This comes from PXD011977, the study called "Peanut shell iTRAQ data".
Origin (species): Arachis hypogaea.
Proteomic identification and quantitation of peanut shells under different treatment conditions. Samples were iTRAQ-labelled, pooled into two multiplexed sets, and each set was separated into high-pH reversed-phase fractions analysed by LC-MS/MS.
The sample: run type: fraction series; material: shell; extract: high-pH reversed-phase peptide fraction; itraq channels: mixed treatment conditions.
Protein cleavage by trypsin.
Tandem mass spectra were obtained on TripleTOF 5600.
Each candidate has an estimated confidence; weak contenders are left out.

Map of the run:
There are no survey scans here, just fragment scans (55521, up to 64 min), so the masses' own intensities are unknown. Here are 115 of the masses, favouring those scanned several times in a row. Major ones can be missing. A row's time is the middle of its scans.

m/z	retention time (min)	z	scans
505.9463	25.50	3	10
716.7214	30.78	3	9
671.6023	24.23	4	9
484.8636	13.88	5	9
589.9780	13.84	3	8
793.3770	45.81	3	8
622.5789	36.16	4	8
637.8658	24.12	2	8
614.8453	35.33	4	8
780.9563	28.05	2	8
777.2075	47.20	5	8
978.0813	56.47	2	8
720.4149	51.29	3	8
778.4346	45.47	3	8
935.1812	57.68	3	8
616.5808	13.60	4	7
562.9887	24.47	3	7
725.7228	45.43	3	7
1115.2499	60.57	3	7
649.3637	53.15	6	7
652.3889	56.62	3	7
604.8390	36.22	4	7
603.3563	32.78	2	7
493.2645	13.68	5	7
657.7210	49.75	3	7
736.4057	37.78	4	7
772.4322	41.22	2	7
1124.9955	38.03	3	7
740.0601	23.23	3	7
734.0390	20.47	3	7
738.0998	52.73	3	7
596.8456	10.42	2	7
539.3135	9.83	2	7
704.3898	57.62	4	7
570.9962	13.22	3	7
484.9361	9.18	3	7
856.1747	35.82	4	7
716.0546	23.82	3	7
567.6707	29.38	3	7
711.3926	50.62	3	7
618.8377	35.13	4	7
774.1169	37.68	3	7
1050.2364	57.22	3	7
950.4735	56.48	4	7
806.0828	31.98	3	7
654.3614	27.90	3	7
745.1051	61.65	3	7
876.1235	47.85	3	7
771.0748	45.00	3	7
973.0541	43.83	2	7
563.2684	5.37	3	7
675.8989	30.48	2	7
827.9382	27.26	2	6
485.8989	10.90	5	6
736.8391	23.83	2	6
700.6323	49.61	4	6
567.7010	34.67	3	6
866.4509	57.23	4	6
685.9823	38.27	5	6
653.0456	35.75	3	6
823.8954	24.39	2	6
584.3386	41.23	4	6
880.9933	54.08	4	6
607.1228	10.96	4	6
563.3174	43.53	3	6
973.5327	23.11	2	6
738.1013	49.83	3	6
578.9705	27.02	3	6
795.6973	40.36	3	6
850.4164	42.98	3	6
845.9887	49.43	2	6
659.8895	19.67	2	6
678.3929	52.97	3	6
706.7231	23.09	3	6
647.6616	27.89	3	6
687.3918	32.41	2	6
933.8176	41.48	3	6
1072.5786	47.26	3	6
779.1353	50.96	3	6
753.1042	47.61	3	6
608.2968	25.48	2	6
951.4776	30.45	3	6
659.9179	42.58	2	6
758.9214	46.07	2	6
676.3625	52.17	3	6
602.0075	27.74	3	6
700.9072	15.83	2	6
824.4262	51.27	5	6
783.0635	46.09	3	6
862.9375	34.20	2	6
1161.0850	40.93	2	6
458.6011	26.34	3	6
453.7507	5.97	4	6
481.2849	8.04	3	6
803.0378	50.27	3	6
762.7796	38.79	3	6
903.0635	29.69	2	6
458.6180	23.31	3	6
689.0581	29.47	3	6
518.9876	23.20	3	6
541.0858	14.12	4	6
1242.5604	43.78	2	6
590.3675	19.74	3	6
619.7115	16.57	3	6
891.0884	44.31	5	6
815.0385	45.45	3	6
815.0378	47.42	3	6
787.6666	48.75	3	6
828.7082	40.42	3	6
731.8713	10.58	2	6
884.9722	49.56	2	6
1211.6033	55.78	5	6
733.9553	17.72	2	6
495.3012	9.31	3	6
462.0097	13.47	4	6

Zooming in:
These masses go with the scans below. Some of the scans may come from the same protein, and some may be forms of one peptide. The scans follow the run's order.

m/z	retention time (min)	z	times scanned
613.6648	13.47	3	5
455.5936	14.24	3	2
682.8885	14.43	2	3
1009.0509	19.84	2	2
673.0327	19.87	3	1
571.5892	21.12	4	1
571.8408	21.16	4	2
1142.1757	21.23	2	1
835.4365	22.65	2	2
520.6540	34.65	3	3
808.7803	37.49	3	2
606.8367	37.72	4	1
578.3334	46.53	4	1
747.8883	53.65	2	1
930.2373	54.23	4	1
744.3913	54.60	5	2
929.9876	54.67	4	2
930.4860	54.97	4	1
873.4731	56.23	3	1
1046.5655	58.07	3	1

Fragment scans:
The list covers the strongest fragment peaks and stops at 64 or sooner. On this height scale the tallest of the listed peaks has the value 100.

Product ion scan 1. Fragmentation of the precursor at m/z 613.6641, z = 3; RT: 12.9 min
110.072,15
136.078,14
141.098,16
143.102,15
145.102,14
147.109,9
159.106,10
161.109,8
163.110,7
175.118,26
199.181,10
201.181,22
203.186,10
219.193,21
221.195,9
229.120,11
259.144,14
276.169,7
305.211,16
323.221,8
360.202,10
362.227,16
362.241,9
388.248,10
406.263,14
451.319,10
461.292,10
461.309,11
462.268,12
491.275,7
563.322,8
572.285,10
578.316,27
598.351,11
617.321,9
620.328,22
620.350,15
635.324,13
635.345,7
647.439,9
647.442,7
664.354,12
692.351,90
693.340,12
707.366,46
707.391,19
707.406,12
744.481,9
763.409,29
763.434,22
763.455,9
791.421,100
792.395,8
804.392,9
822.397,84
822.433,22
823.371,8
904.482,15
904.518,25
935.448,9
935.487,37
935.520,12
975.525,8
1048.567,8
Matches:
- [iTRAQ8plex]-ENSRSGLPPHGVER, 90%
Source protein: Cupin type-2 domain-containing protein (Ahy_B01g053506, A0A445ARW1)
Annotated peaks:
- 110.072: Imm-H
- 175.118: y1+
- 305.211: whole tag
- 406.263: a1+
- 617.321: b3-H2O+
- 635.324: b3+
- 763.434: a4+
- 791.421: b4+
- 935.487: b6+
- 1048.567: b7+

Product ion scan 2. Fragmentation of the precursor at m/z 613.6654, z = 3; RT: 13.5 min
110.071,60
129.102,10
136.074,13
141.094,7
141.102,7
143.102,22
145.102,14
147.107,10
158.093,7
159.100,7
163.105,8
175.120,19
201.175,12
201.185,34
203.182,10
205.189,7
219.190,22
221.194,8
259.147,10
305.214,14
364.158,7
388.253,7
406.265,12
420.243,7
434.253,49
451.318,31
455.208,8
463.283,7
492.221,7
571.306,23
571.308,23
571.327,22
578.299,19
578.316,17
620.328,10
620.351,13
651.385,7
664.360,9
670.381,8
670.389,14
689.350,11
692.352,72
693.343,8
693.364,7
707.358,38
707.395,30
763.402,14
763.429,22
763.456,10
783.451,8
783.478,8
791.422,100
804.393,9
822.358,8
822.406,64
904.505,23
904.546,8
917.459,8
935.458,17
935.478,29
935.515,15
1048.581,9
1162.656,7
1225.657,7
The same precursor as scan 1. Recurring here: scan 1's b4+, b6+, b7+ and y1+.
Matches:
- [iTRAQ8plex]-ENSRSGLPPHGVER, 90%
Source protein: Cupin type-2 domain-containing protein (Ahy_B01g053506, A0A445ARW1)
Annotated peaks:
- 110.071: Imm-H
- 158.093: y1-NH3+
- 175.120: y1+
- 305.214: whole tag
- 406.265: a1+
- 434.253: b1+
- 791.422: b4+
- 904.505: y8+
- 917.459: b6-H2O+
- 935.478: b6+
- 1048.581: b7+
- 1225.657: b9-NH3+

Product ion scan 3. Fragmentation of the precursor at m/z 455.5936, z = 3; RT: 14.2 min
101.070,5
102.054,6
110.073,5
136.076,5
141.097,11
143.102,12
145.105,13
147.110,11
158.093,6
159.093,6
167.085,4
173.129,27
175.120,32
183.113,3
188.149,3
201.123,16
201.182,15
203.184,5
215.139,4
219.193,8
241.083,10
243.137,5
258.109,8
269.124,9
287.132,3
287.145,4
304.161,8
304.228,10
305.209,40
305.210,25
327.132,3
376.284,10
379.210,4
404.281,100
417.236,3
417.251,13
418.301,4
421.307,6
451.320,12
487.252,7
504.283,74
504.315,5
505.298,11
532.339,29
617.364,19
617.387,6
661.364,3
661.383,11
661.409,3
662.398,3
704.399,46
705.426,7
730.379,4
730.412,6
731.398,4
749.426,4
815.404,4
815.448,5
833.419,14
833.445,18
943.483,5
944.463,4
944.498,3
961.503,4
Matches:
- [iTRAQ8plex]-VQESLSLER, 99%
Source protein: Glycylpeptide N-tetradecanoyltransferase (Ahy_A09g046049, A0A445BNR8)
Annotated peaks:
- 101.070: Imm-Q
- 102.054: Imm-E
- 158.093: y1-NH3+
- 173.129: internal SL-CO
- 175.120: y1+
- 183.113: internal SL-H2O
- 201.123: internal SL
- 215.139: internal LE-CO
- 243.137: internal LE
- 258.109: internal QE
- 287.132: y2-NH3+
- 304.161: y2+
- 376.284: a1+
- 404.281: b1+
- 417.251: y3+
- 487.252: y4-NH3+
- 504.283: y4+
- 532.339: b2+
- 617.364: y5+
- 661.383: b3+
- 704.399: y6+
- 730.412: b4-H2O+
- 731.398: b4-NH3+
- 833.445: y7+
- 943.483: y8-H2O+
- 944.463: y8-NH3+
- 961.503: y8+

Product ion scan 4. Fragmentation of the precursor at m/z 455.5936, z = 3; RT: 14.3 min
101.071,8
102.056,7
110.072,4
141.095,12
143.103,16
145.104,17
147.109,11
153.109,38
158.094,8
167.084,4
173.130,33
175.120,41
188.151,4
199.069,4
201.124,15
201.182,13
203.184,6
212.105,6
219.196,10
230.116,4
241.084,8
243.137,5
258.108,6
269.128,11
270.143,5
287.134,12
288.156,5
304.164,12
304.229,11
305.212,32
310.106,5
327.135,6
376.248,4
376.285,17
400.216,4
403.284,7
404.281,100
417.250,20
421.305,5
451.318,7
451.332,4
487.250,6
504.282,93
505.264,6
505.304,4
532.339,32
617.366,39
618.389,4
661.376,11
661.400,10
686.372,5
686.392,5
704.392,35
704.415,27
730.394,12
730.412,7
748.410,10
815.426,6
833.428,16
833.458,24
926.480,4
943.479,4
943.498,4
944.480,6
Same precursor as scan 3 and at about the same time. Recurring here: scan 3's b3+, y1+, y2+, y3+, y4+, y5+, y6+ and y7+.
Matches:
- [iTRAQ8plex]-VQESLSLER, 99%
Source protein: Glycylpeptide N-tetradecanoyltransferase (Ahy_A09g046049, A0A445BNR8)
Annotated peaks:
- 101.071: Imm-Q
- 102.056: Imm-E
- 158.094: y1-NH3+
- 173.130: internal SL-CO
- 175.120: y1+
- 201.124: internal SL
- 258.108: internal QE
- 270.143: internal SLS-H2O
- 287.134: y2-NH3+
- 288.156: internal SLS
- 304.164: y2+
- 305.212: whole tag
- 376.285: a1+
- 400.216: y3-NH3+
- 404.281: b1+
- 417.250: y3+
- 487.250: y4-NH3+
- 504.282: y4+
- 532.339: b2+
- 617.366: y5+
- 661.376: b3+
- 686.392: y6-H2O+
- 704.392: y6+
- 730.412: b4-H2O+
- 748.410: b4+
- 815.426: y7-H2O+
- 833.428: y7+
- 943.479: y8-H2O+
- 944.480: y8-NH3+

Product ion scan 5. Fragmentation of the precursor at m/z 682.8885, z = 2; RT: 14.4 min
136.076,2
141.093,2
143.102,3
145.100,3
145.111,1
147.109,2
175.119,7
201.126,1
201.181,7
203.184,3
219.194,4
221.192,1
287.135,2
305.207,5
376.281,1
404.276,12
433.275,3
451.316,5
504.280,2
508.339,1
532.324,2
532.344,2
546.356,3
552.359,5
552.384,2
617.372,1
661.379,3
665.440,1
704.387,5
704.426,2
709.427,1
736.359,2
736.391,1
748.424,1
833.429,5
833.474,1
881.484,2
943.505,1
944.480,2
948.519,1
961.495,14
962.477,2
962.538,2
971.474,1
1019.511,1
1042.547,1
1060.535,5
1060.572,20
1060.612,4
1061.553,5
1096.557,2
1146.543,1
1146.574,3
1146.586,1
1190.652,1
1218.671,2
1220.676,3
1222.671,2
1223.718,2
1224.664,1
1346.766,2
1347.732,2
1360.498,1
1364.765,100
The same neutral mass as scan 3, in a different charge state and at about the same time. The peaks in common include that scan's b2+, b3+, y1+, y4+, y5+, y6+, y7+ and y8+.
Matches:
- [iTRAQ8plex]-VQESLSLER, 99%
Source protein: Glycylpeptide N-tetradecanoyltransferase (Ahy_A09g046049, A0A445BNR8)
Annotated peaks:
- 175.119: y1+
- 287.135: y2-NH3+
- 376.281: a1+
- 404.276: b1+
- 504.280: y4+
- 532.344: b2+
- 617.372: y5+
- 661.379: b3+
- 704.387: y6+
- 748.424: b4+
- 833.429: y7+
- 944.480: y8-NH3+
- 948.519: b6+
- 961.495: y8+
- 1190.652: b8+
- 1364.765: parent+

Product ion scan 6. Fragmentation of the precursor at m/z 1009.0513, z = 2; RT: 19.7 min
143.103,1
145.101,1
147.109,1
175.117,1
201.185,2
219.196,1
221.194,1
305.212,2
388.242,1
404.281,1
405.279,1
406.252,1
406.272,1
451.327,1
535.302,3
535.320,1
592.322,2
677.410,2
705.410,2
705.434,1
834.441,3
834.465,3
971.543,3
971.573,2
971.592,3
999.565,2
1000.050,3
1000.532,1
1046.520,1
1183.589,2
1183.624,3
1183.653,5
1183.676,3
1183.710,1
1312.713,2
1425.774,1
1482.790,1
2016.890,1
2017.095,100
Matches:
- [iTRAQ8plex]-TEGIEPDLQTQAALAR, 90%
Source protein: Pentacotripeptide-repeat region of PRORP domain-containing protein (Ahy_A02g007817, A0A445EDI2)
Annotated peaks:
- 175.117: y1+
- 305.212: whole tag
- 406.252: b1+
- 535.302: b2+
- 592.322: b3+
- 677.410: a4+
- 705.410: b4+
- 834.441: b5+
- 971.573: y9+
- 1000.050: parent-H2O++
- 1000.532: parent-NH3++
- 1046.520: b7+
- 1183.653: y11+
- 1425.774: y13+
- 1482.790: y14+

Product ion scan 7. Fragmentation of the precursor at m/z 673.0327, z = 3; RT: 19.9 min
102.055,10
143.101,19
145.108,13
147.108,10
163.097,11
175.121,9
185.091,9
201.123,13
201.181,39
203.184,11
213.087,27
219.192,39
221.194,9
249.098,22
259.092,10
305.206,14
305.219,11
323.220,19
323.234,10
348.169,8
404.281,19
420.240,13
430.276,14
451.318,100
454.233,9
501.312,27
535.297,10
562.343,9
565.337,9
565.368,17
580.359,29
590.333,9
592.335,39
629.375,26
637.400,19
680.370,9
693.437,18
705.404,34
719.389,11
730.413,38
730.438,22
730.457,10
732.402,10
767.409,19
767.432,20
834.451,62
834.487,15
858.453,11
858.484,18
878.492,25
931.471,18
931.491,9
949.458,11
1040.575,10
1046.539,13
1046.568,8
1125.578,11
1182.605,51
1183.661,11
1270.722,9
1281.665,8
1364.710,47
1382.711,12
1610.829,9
Same neutral mass as scan 6, at another charge and at about the same time. The peaks in common include that scan's b2+, b3+, b4+, b5+, b7+, y1+ and y11+.
Matches:
- [iTRAQ8plex]-TEGIEPDLQTQAALAR, 99%
Source protein: Pentacotripeptide-repeat region of PRORP domain-containing protein (Ahy_A02g007817, A0A445EDI2)
Annotated peaks:
- 102.055: Imm-E
- 175.121: y1+
- 430.276: y4+
- 501.312: y5+
- 535.297: b2+
- 592.335: b3+
- 629.375: y6+
- 705.404: b4+
- 730.413: y7+
- 834.451: b5+
- 858.484: y8+
- 931.491: b6+
- 1046.539: b7+
- 1183.661: y11+

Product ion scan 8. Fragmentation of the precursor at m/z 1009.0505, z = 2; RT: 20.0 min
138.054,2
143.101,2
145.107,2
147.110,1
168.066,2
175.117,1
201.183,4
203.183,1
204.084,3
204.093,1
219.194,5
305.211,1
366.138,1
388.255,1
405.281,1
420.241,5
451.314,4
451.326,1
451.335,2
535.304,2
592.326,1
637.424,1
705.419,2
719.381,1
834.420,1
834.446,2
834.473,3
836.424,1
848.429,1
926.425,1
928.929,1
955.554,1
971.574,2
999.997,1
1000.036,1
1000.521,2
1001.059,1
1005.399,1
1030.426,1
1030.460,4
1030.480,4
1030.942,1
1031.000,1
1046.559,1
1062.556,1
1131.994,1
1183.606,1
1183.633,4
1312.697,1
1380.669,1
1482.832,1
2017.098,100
The same precursor as scan 6 and at about the same time. Recurring here: scan 6's b2+, b3+, b4+, b5+, y1+, y9+ and y11+.
Matches:
- [iTRAQ8plex]-TEGIEPDLQTQAALAR, 90%
Source protein: Pentacotripeptide-repeat region of PRORP domain-containing protein (Ahy_A02g007817, A0A445EDI2)
Annotated peaks:
- 175.117: y1+
- 305.211: whole tag
- 535.304: b2+
- 592.326: b3+
- 705.419: b4+
- 834.446: b5+
- 971.574: y9+
- 1000.036: parent-H2O++
- 1000.521: parent-NH3++
- 1183.633: y11+
- 1312.697: y12+
- 2017.098: parent+

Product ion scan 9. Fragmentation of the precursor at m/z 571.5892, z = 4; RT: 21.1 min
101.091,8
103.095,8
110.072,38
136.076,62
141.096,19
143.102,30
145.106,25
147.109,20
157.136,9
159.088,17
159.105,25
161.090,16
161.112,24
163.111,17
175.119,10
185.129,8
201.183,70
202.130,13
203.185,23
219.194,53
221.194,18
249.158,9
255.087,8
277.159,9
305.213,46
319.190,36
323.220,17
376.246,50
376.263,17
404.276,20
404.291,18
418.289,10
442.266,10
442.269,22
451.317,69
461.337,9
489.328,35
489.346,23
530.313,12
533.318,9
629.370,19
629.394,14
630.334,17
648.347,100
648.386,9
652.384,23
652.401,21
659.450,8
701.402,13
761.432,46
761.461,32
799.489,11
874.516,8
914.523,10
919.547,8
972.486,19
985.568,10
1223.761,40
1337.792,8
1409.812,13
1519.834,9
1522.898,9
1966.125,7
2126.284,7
Matches:
- [iTRAQ8plex]-VEDLLADPENK[iTRAQ8plex]K[iTRAQ8plex], 99%
Source protein: Alanine--tRNA ligase (Ahy_A03g016492, A0A445E3E5)
Annotated peaks:
- 305.213: whole tag
- 404.276: b1+
- 451.317: y1+
- 533.318: b2+
- 630.334: b3-H2O+
- 648.347: b3+
- 761.432: b4+
- 874.516: b5+
- 1223.761: y5+
- 1409.812: y7+
- 1522.898: y8+

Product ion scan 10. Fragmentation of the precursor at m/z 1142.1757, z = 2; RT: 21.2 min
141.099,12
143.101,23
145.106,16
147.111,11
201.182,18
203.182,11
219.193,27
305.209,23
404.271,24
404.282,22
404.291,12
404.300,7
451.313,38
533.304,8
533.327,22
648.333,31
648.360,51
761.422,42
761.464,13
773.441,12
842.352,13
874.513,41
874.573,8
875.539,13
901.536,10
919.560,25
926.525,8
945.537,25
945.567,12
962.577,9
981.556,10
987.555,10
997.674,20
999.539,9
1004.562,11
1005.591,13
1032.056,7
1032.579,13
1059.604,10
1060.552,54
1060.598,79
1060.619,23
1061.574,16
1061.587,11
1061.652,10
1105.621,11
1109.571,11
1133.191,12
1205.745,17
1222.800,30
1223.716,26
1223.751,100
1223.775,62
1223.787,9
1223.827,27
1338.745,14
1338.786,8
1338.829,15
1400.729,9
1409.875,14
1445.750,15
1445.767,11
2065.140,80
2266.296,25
Same neutral mass as scan 9, at another charge and at about the same time. Recurring here: scan 9's b1+, b2+, b3+, b4+, b5+, y1+ and y5+.
Matches:
- [iTRAQ8plex]-VEDLLADPENK[iTRAQ8plex]K[iTRAQ8plex], 99%
Source protein: Alanine--tRNA ligase (Ahy_A03g016492, A0A445E3E5)
Annotated peaks:
- 404.282: b1+
- 451.313: y1+
- 533.327: b2+
- 648.360: b3+
- 761.422: b4+
- 874.513: b5+
- 945.567: b6+
- 997.674: y3+
- 1060.598: b7+
- 1205.745: y5-H2O+
- 1223.751: y5+
- 1338.786: y6+
- 1400.729: b10+

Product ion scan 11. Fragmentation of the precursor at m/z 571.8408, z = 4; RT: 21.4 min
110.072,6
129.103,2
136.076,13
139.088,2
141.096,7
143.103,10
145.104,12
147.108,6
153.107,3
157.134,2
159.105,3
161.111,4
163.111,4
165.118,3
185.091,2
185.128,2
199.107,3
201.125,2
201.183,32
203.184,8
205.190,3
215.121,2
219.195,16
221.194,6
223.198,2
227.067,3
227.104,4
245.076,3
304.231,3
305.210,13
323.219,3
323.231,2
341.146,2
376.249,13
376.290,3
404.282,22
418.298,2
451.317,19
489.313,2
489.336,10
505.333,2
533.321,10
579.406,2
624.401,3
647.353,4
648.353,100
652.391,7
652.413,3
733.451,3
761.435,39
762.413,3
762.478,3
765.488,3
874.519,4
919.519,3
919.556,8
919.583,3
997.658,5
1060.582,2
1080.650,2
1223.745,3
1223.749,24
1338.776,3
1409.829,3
Matches:
- [iTRAQ8plex]-VEDLLADPENK[iTRAQ8plex]K[iTRAQ8plex] selected as M+1, 99%
Source protein: Alanine--tRNA ligase (Ahy_A03g016492, A0A445E3E5)
Annotated peaks:
- 157.134: internal LA-CO
- 185.128: internal LA
- 199.107: internal PE-CO
- 227.067: internal ED-H2O
- 227.104: internal PE
- 245.076: internal ED
- 305.210: whole tag
- 341.146: internal PEN
- 376.290: a1+
- 404.282: b1+
- 451.317: y1+
- 505.333: a2+
- 533.321: b2+
- 648.353: b3+
- 761.435: b4+
- 874.519: b5+
- 997.658: y3+
- 1060.582: b7+
- 1223.749: y5+
- 1338.776: y6+
- 1409.829: y7+

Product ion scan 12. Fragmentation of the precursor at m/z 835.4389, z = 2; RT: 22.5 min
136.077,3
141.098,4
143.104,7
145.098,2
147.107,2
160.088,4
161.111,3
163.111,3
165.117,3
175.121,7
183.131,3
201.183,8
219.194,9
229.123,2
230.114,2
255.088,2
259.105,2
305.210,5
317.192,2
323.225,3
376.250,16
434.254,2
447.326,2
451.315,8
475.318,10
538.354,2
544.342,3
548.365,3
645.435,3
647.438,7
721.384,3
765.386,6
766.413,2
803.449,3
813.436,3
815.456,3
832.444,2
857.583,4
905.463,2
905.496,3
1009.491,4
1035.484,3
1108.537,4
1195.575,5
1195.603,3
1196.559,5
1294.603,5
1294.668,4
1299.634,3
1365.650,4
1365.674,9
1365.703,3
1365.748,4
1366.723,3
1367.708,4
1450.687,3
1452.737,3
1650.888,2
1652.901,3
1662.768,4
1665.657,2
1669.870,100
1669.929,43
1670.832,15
Matches:
- [iTRAQ8plex]-AVSVEDATAFAER, 99%
Source protein: Ras-related protein RABA1f (Ahy_A03g011489, A0A444ZWG8)
Annotated peaks:
- 175.121: y1+
- 376.250: b1+
- 447.326: a2+
- 475.318: b2+
- 544.342: b3-H2O+
- 765.386: y7+
- 905.496: b6+
- 1108.537: y10+
- 1195.575: y11+
- 1294.603: y12+
- 1366.723: b11+
- 1669.870: parent+

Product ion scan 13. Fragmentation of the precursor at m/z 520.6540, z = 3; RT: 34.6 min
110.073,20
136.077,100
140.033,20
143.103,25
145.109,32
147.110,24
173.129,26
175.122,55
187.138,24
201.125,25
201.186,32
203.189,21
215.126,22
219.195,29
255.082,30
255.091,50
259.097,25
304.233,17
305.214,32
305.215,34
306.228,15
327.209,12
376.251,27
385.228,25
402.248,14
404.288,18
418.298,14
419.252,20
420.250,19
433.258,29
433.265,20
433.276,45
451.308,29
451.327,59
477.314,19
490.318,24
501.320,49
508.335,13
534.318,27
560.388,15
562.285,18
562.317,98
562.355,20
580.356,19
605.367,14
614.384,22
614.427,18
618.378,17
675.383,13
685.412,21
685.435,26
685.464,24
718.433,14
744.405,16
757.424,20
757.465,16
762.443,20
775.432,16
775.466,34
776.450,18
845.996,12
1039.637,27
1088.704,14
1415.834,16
Matches:
- [iTRAQ8plex]-QEISLALVNLR, 99%
Source protein: Pentacotripeptide-repeat region of PRORP domain-containing protein (Ahy_A02g007817, A0A445EDI2)
Annotated peaks:
- 175.122: y1+
- 305.215: whole tag
- 327.209: internal LVN
- 385.228: y3-NH3+
- 402.248: y3+
- 433.276: b1+
- 501.320: y4+
- 534.318: a2+
- 562.317: b2+
- 685.435: y6+
- 744.405: b4-H2O+
- 762.443: b4+

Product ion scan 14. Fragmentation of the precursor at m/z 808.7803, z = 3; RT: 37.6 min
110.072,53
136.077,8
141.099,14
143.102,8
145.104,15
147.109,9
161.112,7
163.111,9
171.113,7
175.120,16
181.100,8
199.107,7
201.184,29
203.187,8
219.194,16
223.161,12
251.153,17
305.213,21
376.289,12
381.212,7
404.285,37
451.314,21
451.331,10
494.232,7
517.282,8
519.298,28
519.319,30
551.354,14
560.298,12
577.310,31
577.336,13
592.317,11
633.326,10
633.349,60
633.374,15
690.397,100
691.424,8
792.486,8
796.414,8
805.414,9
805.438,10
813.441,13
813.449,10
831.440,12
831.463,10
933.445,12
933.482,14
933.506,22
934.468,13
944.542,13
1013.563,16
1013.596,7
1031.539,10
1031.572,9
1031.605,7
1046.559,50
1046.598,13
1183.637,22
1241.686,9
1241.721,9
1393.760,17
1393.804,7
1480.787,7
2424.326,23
Matches:
- [iTRAQ8plex]-VDNPTLSPIHLQDLPGFTR, 99%
Source protein: Cupin type-2 domain-containing protein (Ahy_B01g053506, A0A445ARW1)
Annotated peaks:
- 110.072: Imm-H
- 171.113: internal PT-CO
- 175.120: y1+
- 181.100: internal PT-H2O
- 199.107: internal PT
- 251.153: internal IH
- 305.213: whole tag
- 376.289: a1+
- 404.285: b1+
- 519.298: b2+
- 577.310: y5+
- 592.317: y10++
- 633.349: b3+
- 690.397: y6+
- 805.414: y7+
- 813.441: b5-H2O+
- 831.463: b5+
- 933.482: y8+
- 944.542: b6+
- 1013.563: b7-H2O+
- 1031.572: b7+
- 1046.559: y9+
- 1183.637: y10+
- 1241.721: b9+
- 1393.760: y12+
- 1480.787: y13+
- 2424.326: parent+

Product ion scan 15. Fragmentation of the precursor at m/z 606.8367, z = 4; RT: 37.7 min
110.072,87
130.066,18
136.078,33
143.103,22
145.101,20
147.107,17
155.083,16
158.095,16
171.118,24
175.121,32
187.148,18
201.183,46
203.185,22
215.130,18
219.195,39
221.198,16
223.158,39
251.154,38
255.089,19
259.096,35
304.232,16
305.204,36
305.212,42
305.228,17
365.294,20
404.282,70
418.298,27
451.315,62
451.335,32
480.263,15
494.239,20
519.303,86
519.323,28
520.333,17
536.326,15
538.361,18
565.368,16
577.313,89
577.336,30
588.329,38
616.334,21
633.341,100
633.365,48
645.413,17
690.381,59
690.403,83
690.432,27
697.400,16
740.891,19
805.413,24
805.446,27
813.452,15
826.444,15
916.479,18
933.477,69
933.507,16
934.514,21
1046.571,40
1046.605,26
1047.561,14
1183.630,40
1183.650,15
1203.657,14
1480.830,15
The same neutral mass as scan 14, at another charge and at about the same time. The peaks in common include that scan's b3+, y1+, y5+, y6+, y7+, y8+, y9+ and y10+.
Matches:
- [iTRAQ8plex]-VDNPTLSPIHLQDLPGFTR, 99%
Source protein: Cupin type-2 domain-containing protein (Ahy_B01g053506, A0A445ARW1)
Annotated peaks:
- 110.072: Imm-H
- 158.095: y1-NH3+
- 175.121: y1+
- 305.212: whole tag
- 404.282: b1+
- 480.263: y4+
- 494.239: internal HLQD
- 519.303: b2+
- 577.313: y5+
- 616.334: b3-NH3+
- 633.341: b3+
- 690.403: y6+
- 740.891: y13++
- 805.413: y7+
- 813.452: b5-H2O+
- 933.477: y8+
- 1046.571: y9+
- 1183.630: y10+

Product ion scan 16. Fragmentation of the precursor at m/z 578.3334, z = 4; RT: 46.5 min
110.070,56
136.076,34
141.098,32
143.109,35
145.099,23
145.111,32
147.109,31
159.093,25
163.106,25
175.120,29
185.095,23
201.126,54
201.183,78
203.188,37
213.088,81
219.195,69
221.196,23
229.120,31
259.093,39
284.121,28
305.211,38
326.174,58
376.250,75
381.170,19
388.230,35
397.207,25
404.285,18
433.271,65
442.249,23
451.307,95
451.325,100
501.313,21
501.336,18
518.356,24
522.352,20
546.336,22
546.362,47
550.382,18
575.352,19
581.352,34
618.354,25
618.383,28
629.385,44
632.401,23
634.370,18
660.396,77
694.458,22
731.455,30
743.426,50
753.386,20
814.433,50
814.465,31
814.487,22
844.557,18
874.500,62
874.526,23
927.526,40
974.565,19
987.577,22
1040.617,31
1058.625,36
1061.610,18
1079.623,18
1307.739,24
Matches:
- [iTRAQ8plex]-AGLNVDIAPDLIANQLNVR, 99%
Source protein: PDZ domain-containing protein (Ahy_A10g047688, A0A445B354)
Annotated peaks:
- 175.120: y1+
- 305.211: whole tag
- 326.174: internal PDL
- 376.250: b1+
- 388.230: y3+
- 397.207: internal DIAP
- 433.271: b2+
- 501.313: y4+
- 518.356: a3+
- 546.362: b3+
- 629.385: y5+
- 632.401: a4+
- 660.396: b4+
- 743.426: y6+
- 814.465: y7+
- 874.500: b6+
- 927.526: y8+
- 987.577: b7+
- 1040.617: y9+
- 1058.625: b8+

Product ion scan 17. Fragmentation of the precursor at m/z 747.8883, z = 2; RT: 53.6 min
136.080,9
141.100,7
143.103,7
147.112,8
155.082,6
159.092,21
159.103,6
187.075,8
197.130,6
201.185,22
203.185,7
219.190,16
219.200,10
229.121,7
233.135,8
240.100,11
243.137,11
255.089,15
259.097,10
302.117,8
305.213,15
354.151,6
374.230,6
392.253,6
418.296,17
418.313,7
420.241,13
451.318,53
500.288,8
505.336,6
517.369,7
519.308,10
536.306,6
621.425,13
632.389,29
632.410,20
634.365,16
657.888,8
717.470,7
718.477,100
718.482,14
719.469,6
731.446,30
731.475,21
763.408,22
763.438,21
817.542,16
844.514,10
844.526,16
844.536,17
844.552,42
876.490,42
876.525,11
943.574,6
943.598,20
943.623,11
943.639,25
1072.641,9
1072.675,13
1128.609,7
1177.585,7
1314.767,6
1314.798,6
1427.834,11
Matches:
- [iTRAQ8plex]-SLEELWDGEI, 90%
Source protein: NADP-dependent oxidoreductase domain-containing protein (Ahy_B04g072624, A0A444ZNF9)
Annotated peaks:
- 159.092: Imm-W
- 243.137: y2-H2O+
- 392.253: b1+
- 505.336: b2+
- 634.365: b3+
- 763.408: b4+
- 876.490: b5+
- 1177.585: b7+
Likely interfering peptide: [iTRAQ8plex]-IVDVLVEQNIVPGIK[iTRAQ8plex] (3+, m/z 748.80): b3+ 632.389, y5+ 817.542, b5+ 844.536, b6+ 943.598, b7+ 1072.641, b10+ 1427.834

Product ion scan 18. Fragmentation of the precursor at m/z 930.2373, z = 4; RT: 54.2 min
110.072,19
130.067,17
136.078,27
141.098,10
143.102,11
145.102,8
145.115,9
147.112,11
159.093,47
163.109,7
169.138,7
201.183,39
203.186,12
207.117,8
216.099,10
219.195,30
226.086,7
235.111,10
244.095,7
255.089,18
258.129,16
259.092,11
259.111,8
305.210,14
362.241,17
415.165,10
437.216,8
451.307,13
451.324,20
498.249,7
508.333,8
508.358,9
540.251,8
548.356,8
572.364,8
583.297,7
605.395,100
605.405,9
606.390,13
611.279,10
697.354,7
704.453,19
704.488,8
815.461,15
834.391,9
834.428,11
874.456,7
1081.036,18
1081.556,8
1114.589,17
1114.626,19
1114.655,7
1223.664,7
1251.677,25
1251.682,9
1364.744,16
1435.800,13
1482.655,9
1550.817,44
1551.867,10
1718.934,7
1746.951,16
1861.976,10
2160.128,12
Matches:
- [iTRAQ8plex]-GPLENLADHLADPVN[Deamidated]NNAWAYATNFVPGK[iTRAQ8plex], 45%
- [iTRAQ8plex]-GPLENLADHLADPVNN[Deamidated]NAWAYATNFVPGK[iTRAQ8plex], 15%
- [iTRAQ8plex]-GPLENLADHLADPVNNN[Deamidated]AWAYATNFVPGK[iTRAQ8plex], 15%
- [iTRAQ8plex]-GPLENLADHLADPVNNNAWAYATNFVPGK[iTRAQ8plex] selected as M+1, 10%
Source protein: Chlorophyll a-b binding protein, chloroplastic (Ahy_A05g021819, A0A445CYP2)
Annotated peaks for the leading candidate:
- 110.072: Imm-H
- 136.078: Imm-Y
- 159.093: Imm-W
- 216.099: internal TN
- 244.095: internal EN
- 437.216: internal LADH
- 451.324: y1+
- 508.333: y2+
- 572.364: b3+
- 605.395: y3+
- 611.279: internal PVN[Deamidated]NNA
- 704.453: y4+
- 815.461: b5+
- 1081.036: b18++
- 1114.589: b8+
- 1251.677: b9+
- 1364.744: b10+
- 1435.800: b11+
- 1550.817: b12+
- 1746.951: b14+
- 1861.976: b15+

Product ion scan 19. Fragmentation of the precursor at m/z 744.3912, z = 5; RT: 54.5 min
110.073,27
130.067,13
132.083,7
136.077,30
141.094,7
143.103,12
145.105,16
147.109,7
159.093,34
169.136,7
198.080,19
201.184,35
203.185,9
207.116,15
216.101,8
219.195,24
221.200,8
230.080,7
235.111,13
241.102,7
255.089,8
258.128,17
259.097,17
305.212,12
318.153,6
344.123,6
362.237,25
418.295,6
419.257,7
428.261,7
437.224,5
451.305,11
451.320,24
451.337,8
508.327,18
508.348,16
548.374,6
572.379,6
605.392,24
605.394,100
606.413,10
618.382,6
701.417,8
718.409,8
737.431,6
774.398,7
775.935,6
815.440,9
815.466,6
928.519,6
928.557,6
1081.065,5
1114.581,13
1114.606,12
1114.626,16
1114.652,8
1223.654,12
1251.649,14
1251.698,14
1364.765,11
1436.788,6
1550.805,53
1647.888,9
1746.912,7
Matches:
- [iTRAQ8plex]-GPLENLADHLADPVNN[Deamidated]NAWAYATNFVPGK[iTRAQ8plex], 25%
- [iTRAQ8plex]-GPLENLADHLADPVN[Deamidated]NNAWAYATNFVPGK[iTRAQ8plex], 25%
- [iTRAQ8plex]-GPLENLADHLADPVNNN[Deamidated]AWAYATNFVPGK[iTRAQ8plex], 25%
- [iTRAQ8plex]-GPLENLADHLADPVNNNAWAYATNFVPGK[iTRAQ8plex] selected as M+1, 10%
- something else, 15%
Source protein: Chlorophyll a-b binding protein, chloroplastic (Ahy_A05g021819, A0A445CYP2)
Annotated peaks for the leading candidate:
- 110.073: Imm-H
- 136.077: Imm-Y
- 159.093: Imm-W
- 344.123: internal NN[Deamidated]N
- 362.237: b1+
- 451.320: y1+
- 508.348: y2+
- 572.379: b3+
- 605.392: y3+
- 701.417: b4+
- 718.409: b11++
- 815.440: b13-H2O++
- 815.466: b5+
- 928.557: b6+
- 1081.065: b18++
- 1114.606: b8+
- 1251.649: b9+
- 1364.765: b10+
- 1550.805: b12+
- 1647.888: b13+
- 1746.912: b14+

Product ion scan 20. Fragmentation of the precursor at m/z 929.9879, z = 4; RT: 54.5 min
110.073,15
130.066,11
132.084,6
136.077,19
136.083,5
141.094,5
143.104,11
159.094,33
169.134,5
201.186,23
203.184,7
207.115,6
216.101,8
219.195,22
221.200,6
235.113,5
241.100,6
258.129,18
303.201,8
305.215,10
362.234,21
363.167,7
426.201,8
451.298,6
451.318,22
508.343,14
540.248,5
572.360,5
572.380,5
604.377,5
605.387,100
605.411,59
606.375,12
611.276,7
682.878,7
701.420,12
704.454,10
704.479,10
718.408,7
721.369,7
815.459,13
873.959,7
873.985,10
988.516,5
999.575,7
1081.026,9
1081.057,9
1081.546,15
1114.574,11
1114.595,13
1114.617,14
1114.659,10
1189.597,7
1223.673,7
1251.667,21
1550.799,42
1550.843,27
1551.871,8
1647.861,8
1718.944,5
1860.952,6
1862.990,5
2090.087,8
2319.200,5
Matches:
- [iTRAQ8plex]-GPLENLADHLADPVNNNAWAYATNFVPGK[iTRAQ8plex], 99%
Source protein: Chlorophyll a-b binding protein, chloroplastic (Ahy_A05g021819, A0A445CYP2)
Annotated peaks:
- 110.073: Imm-H
- 136.077: Imm-Y
- 159.094: Imm-W
- 303.201: y3++
- 305.215: whole tag
- 362.234: b1+
- 363.167: internal TNF
- 426.201: internal DPVN
- 451.318: y1+
- 508.343: y2+
- 572.380: b3+
- 605.387: y3+
- 682.878: b10++
- 701.420: b4+
- 704.454: y4+
- 718.408: b11++
- 815.459: b5+
- 873.959: b14++
- 999.575: b7+
- 1114.595: b8+
- 1223.673: a9+
- 1251.667: b9+
- 1550.799: b12+
- 1647.861: b13+
- 1860.952: b15+

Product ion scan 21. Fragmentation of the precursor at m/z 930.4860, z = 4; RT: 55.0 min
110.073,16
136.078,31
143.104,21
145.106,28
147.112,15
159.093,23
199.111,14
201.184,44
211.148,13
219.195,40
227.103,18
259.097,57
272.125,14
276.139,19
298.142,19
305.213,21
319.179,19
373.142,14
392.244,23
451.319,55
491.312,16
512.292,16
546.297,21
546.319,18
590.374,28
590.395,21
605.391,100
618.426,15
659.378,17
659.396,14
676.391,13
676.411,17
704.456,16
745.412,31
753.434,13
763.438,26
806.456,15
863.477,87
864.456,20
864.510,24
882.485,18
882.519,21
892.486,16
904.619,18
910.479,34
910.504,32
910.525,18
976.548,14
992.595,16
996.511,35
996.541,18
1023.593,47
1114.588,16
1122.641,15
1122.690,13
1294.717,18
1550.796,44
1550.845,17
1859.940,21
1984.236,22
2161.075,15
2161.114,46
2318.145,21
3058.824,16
Matches:
- [iTRAQ8plex]-GPLENLADHLADPVN[Deamidated]NNAWAYATNFVPGK[iTRAQ8plex] selected as M+1, 25%
- [iTRAQ8plex]-GPLENLADHLADPVNNNAWAYATN[Deamidated]FVPGK[iTRAQ8plex] selected as M+1, 5%
- something else, 70%
Source protein: Chlorophyll a-b binding protein, chloroplastic (Ahy_A05g021819, A0A445CYP2), if the peptide is right
Annotated peaks for the leading candidate:
- 110.073: Imm-H
- 136.078: Imm-Y
- 159.093: Imm-W
- 305.213: whole tag
- 451.319: y1+
- 491.312: y2-NH3+
- 605.391: y3+
- 704.456: y4+
- 910.525: b6-H2O+
- 1114.588: b8+
- 1550.796: b12+
- 2161.075: b18+

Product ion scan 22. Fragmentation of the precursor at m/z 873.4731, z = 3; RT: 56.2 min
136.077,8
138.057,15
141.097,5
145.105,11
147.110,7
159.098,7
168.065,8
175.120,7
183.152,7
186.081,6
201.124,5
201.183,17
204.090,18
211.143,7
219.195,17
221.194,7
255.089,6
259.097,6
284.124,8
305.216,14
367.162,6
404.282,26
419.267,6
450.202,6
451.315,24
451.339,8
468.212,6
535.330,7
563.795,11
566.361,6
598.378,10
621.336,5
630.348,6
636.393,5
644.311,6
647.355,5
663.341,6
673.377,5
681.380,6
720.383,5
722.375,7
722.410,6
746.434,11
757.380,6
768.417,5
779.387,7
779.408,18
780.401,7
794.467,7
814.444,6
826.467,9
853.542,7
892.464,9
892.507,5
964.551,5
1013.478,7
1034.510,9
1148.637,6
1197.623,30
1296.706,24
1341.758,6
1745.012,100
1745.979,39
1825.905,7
Matches: none found

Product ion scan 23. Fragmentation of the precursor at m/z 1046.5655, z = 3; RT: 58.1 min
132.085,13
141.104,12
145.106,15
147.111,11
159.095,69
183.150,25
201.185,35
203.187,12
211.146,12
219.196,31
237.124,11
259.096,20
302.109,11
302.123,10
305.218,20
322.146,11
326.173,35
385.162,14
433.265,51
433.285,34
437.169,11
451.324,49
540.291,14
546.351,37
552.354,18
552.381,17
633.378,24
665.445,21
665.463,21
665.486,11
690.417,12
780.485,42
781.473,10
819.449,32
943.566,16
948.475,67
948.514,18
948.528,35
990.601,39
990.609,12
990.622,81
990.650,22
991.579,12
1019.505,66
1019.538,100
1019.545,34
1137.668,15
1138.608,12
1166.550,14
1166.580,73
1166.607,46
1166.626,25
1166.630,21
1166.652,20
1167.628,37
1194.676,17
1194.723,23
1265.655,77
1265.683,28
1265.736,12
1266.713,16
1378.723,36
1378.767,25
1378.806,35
Matches:
- [iTRAQ8plex]-QLSGEEAFVLWDTYGFPIDLTK[iTRAQ8plex], 99%
Source protein: Alanine--tRNA ligase (Ahy_A03g016492, A0A445E3E5)
Annotated peaks:
- 433.265: b1+
- 451.324: y1+
- 546.351: b2+
- 633.378: b3+
- 665.445: y3+
- 690.417: b4+
- 780.485: y4+
- 819.449: b5+
- 948.475: b6+
- 990.609: y6+
- 1019.538: b7+
- 1137.668: y7+
- 1138.608: a8+
- 1166.607: b8+
- 1194.723: y8+
- 1265.655: b9+
- 1378.767: b10+

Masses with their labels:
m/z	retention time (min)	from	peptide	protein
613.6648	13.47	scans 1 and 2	[iTRAQ8plex]-ENSRSGLPPHGVER	Cupin type-2 domain-containing protein (A0A445ARW1)
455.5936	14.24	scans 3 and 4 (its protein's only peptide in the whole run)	[iTRAQ8plex]-VQESLSLER	Glycylpeptide N-tetradecanoyltransferase (A0A445BNR8) (rests on one peptide)
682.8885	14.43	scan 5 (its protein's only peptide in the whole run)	[iTRAQ8plex]-VQESLSLER	Glycylpeptide N-tetradecanoyltransferase (A0A445BNR8) (rests on one peptide)
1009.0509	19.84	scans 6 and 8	[iTRAQ8plex]-TEGIEPDLQTQAALAR	Pentacotripeptide-repeat region of PRORP domain-containing protein (A0A445EDI2)
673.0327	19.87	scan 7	[iTRAQ8plex]-TEGIEPDLQTQAALAR	Pentacotripeptide-repeat region of PRORP domain-containing protein (A0A445EDI2)
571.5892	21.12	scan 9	[iTRAQ8plex]-VEDLLADPENK[iTRAQ8plex]K[iTRAQ8plex]	Alanine--tRNA ligase (A0A445E3E5)
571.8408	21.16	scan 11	[iTRAQ8plex]-VEDLLADPENK[iTRAQ8plex]K[iTRAQ8plex] selected as M+1	Alanine--tRNA ligase (A0A445E3E5)
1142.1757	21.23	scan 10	[iTRAQ8plex]-VEDLLADPENK[iTRAQ8plex]K[iTRAQ8plex]	Alanine--tRNA ligase (A0A445E3E5)
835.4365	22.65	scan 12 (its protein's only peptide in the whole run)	[iTRAQ8plex]-AVSVEDATAFAER	Ras-related protein RABA1f (A0A444ZWG8) (rests on one peptide)
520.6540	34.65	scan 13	[iTRAQ8plex]-QEISLALVNLR	Pentacotripeptide-repeat region of PRORP domain-containing protein (A0A445EDI2)
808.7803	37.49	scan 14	[iTRAQ8plex]-VDNPTLSPIHLQDLPGFTR	Cupin type-2 domain-containing protein (A0A445ARW1)
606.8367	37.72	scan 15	[iTRAQ8plex]-VDNPTLSPIHLQDLPGFTR	Cupin type-2 domain-containing protein (A0A445ARW1)
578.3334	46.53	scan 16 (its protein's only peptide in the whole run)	[iTRAQ8plex]-AGLNVDIAPDLIANQLNVR	PDZ domain-containing protein (A0A445B354) (rests on one peptide)
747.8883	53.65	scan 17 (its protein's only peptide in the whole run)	[iTRAQ8plex]-SLEELWDGEI	NADP-dependent oxidoreductase domain-containing protein (A0A444ZNF9) (rests on one peptide)
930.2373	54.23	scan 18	[iTRAQ8plex]-GPLENLADHLADPVN[Deamidated]NNAWAYATNFVPGK[iTRAQ8plex] (modification uncertain)	Chlorophyll a-b binding protein, chloroplastic (A0A445CYP2)
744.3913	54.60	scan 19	[iTRAQ8plex]-GPLENLADHLADPVNN[Deamidated]NAWAYATNFVPGK[iTRAQ8plex] (modification uncertain)	Chlorophyll a-b binding protein, chloroplastic (A0A445CYP2)
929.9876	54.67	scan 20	[iTRAQ8plex]-GPLENLADHLADPVNNNAWAYATNFVPGK[iTRAQ8plex]	Chlorophyll a-b binding protein, chloroplastic (A0A445CYP2)
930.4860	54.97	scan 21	[iTRAQ8plex]-GPLENLADHLADPVN[Deamidated]NNAWAYATNFVPGK[iTRAQ8plex] selected as M+1 (only a guess)	Chlorophyll a-b binding protein, chloroplastic (A0A445CYP2), if the peptide is right
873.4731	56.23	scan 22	no label	-
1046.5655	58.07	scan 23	[iTRAQ8plex]-QLSGEEAFVLWDTYGFPIDLTK[iTRAQ8plex]	Alanine--tRNA ligase (A0A445E3E5)

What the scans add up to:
- Scans 1, 2, 14 and 15: 2 peptides of Cupin type-2 domain-containing protein (Ahy_B01g053506, A0A445ARW1). These scans cover residues 40-58 and 107-120 of its 294 residues.
- Scans 6, 7, 8 and 13: 2 peptides of Pentacotripeptide-repeat region of PRORP domain-containing protein (Ahy_A02g007817, A0A445EDI2). These scans cover residues 338-348 and 502-517 of its 771 residues.
- Scans 9, 10, 11 and 23: 2 peptides of Alanine--tRNA ligase (Ahy_A03g016492, A0A445E3E5). These scans cover residues 461-482 and 746-757 of its 1003 residues.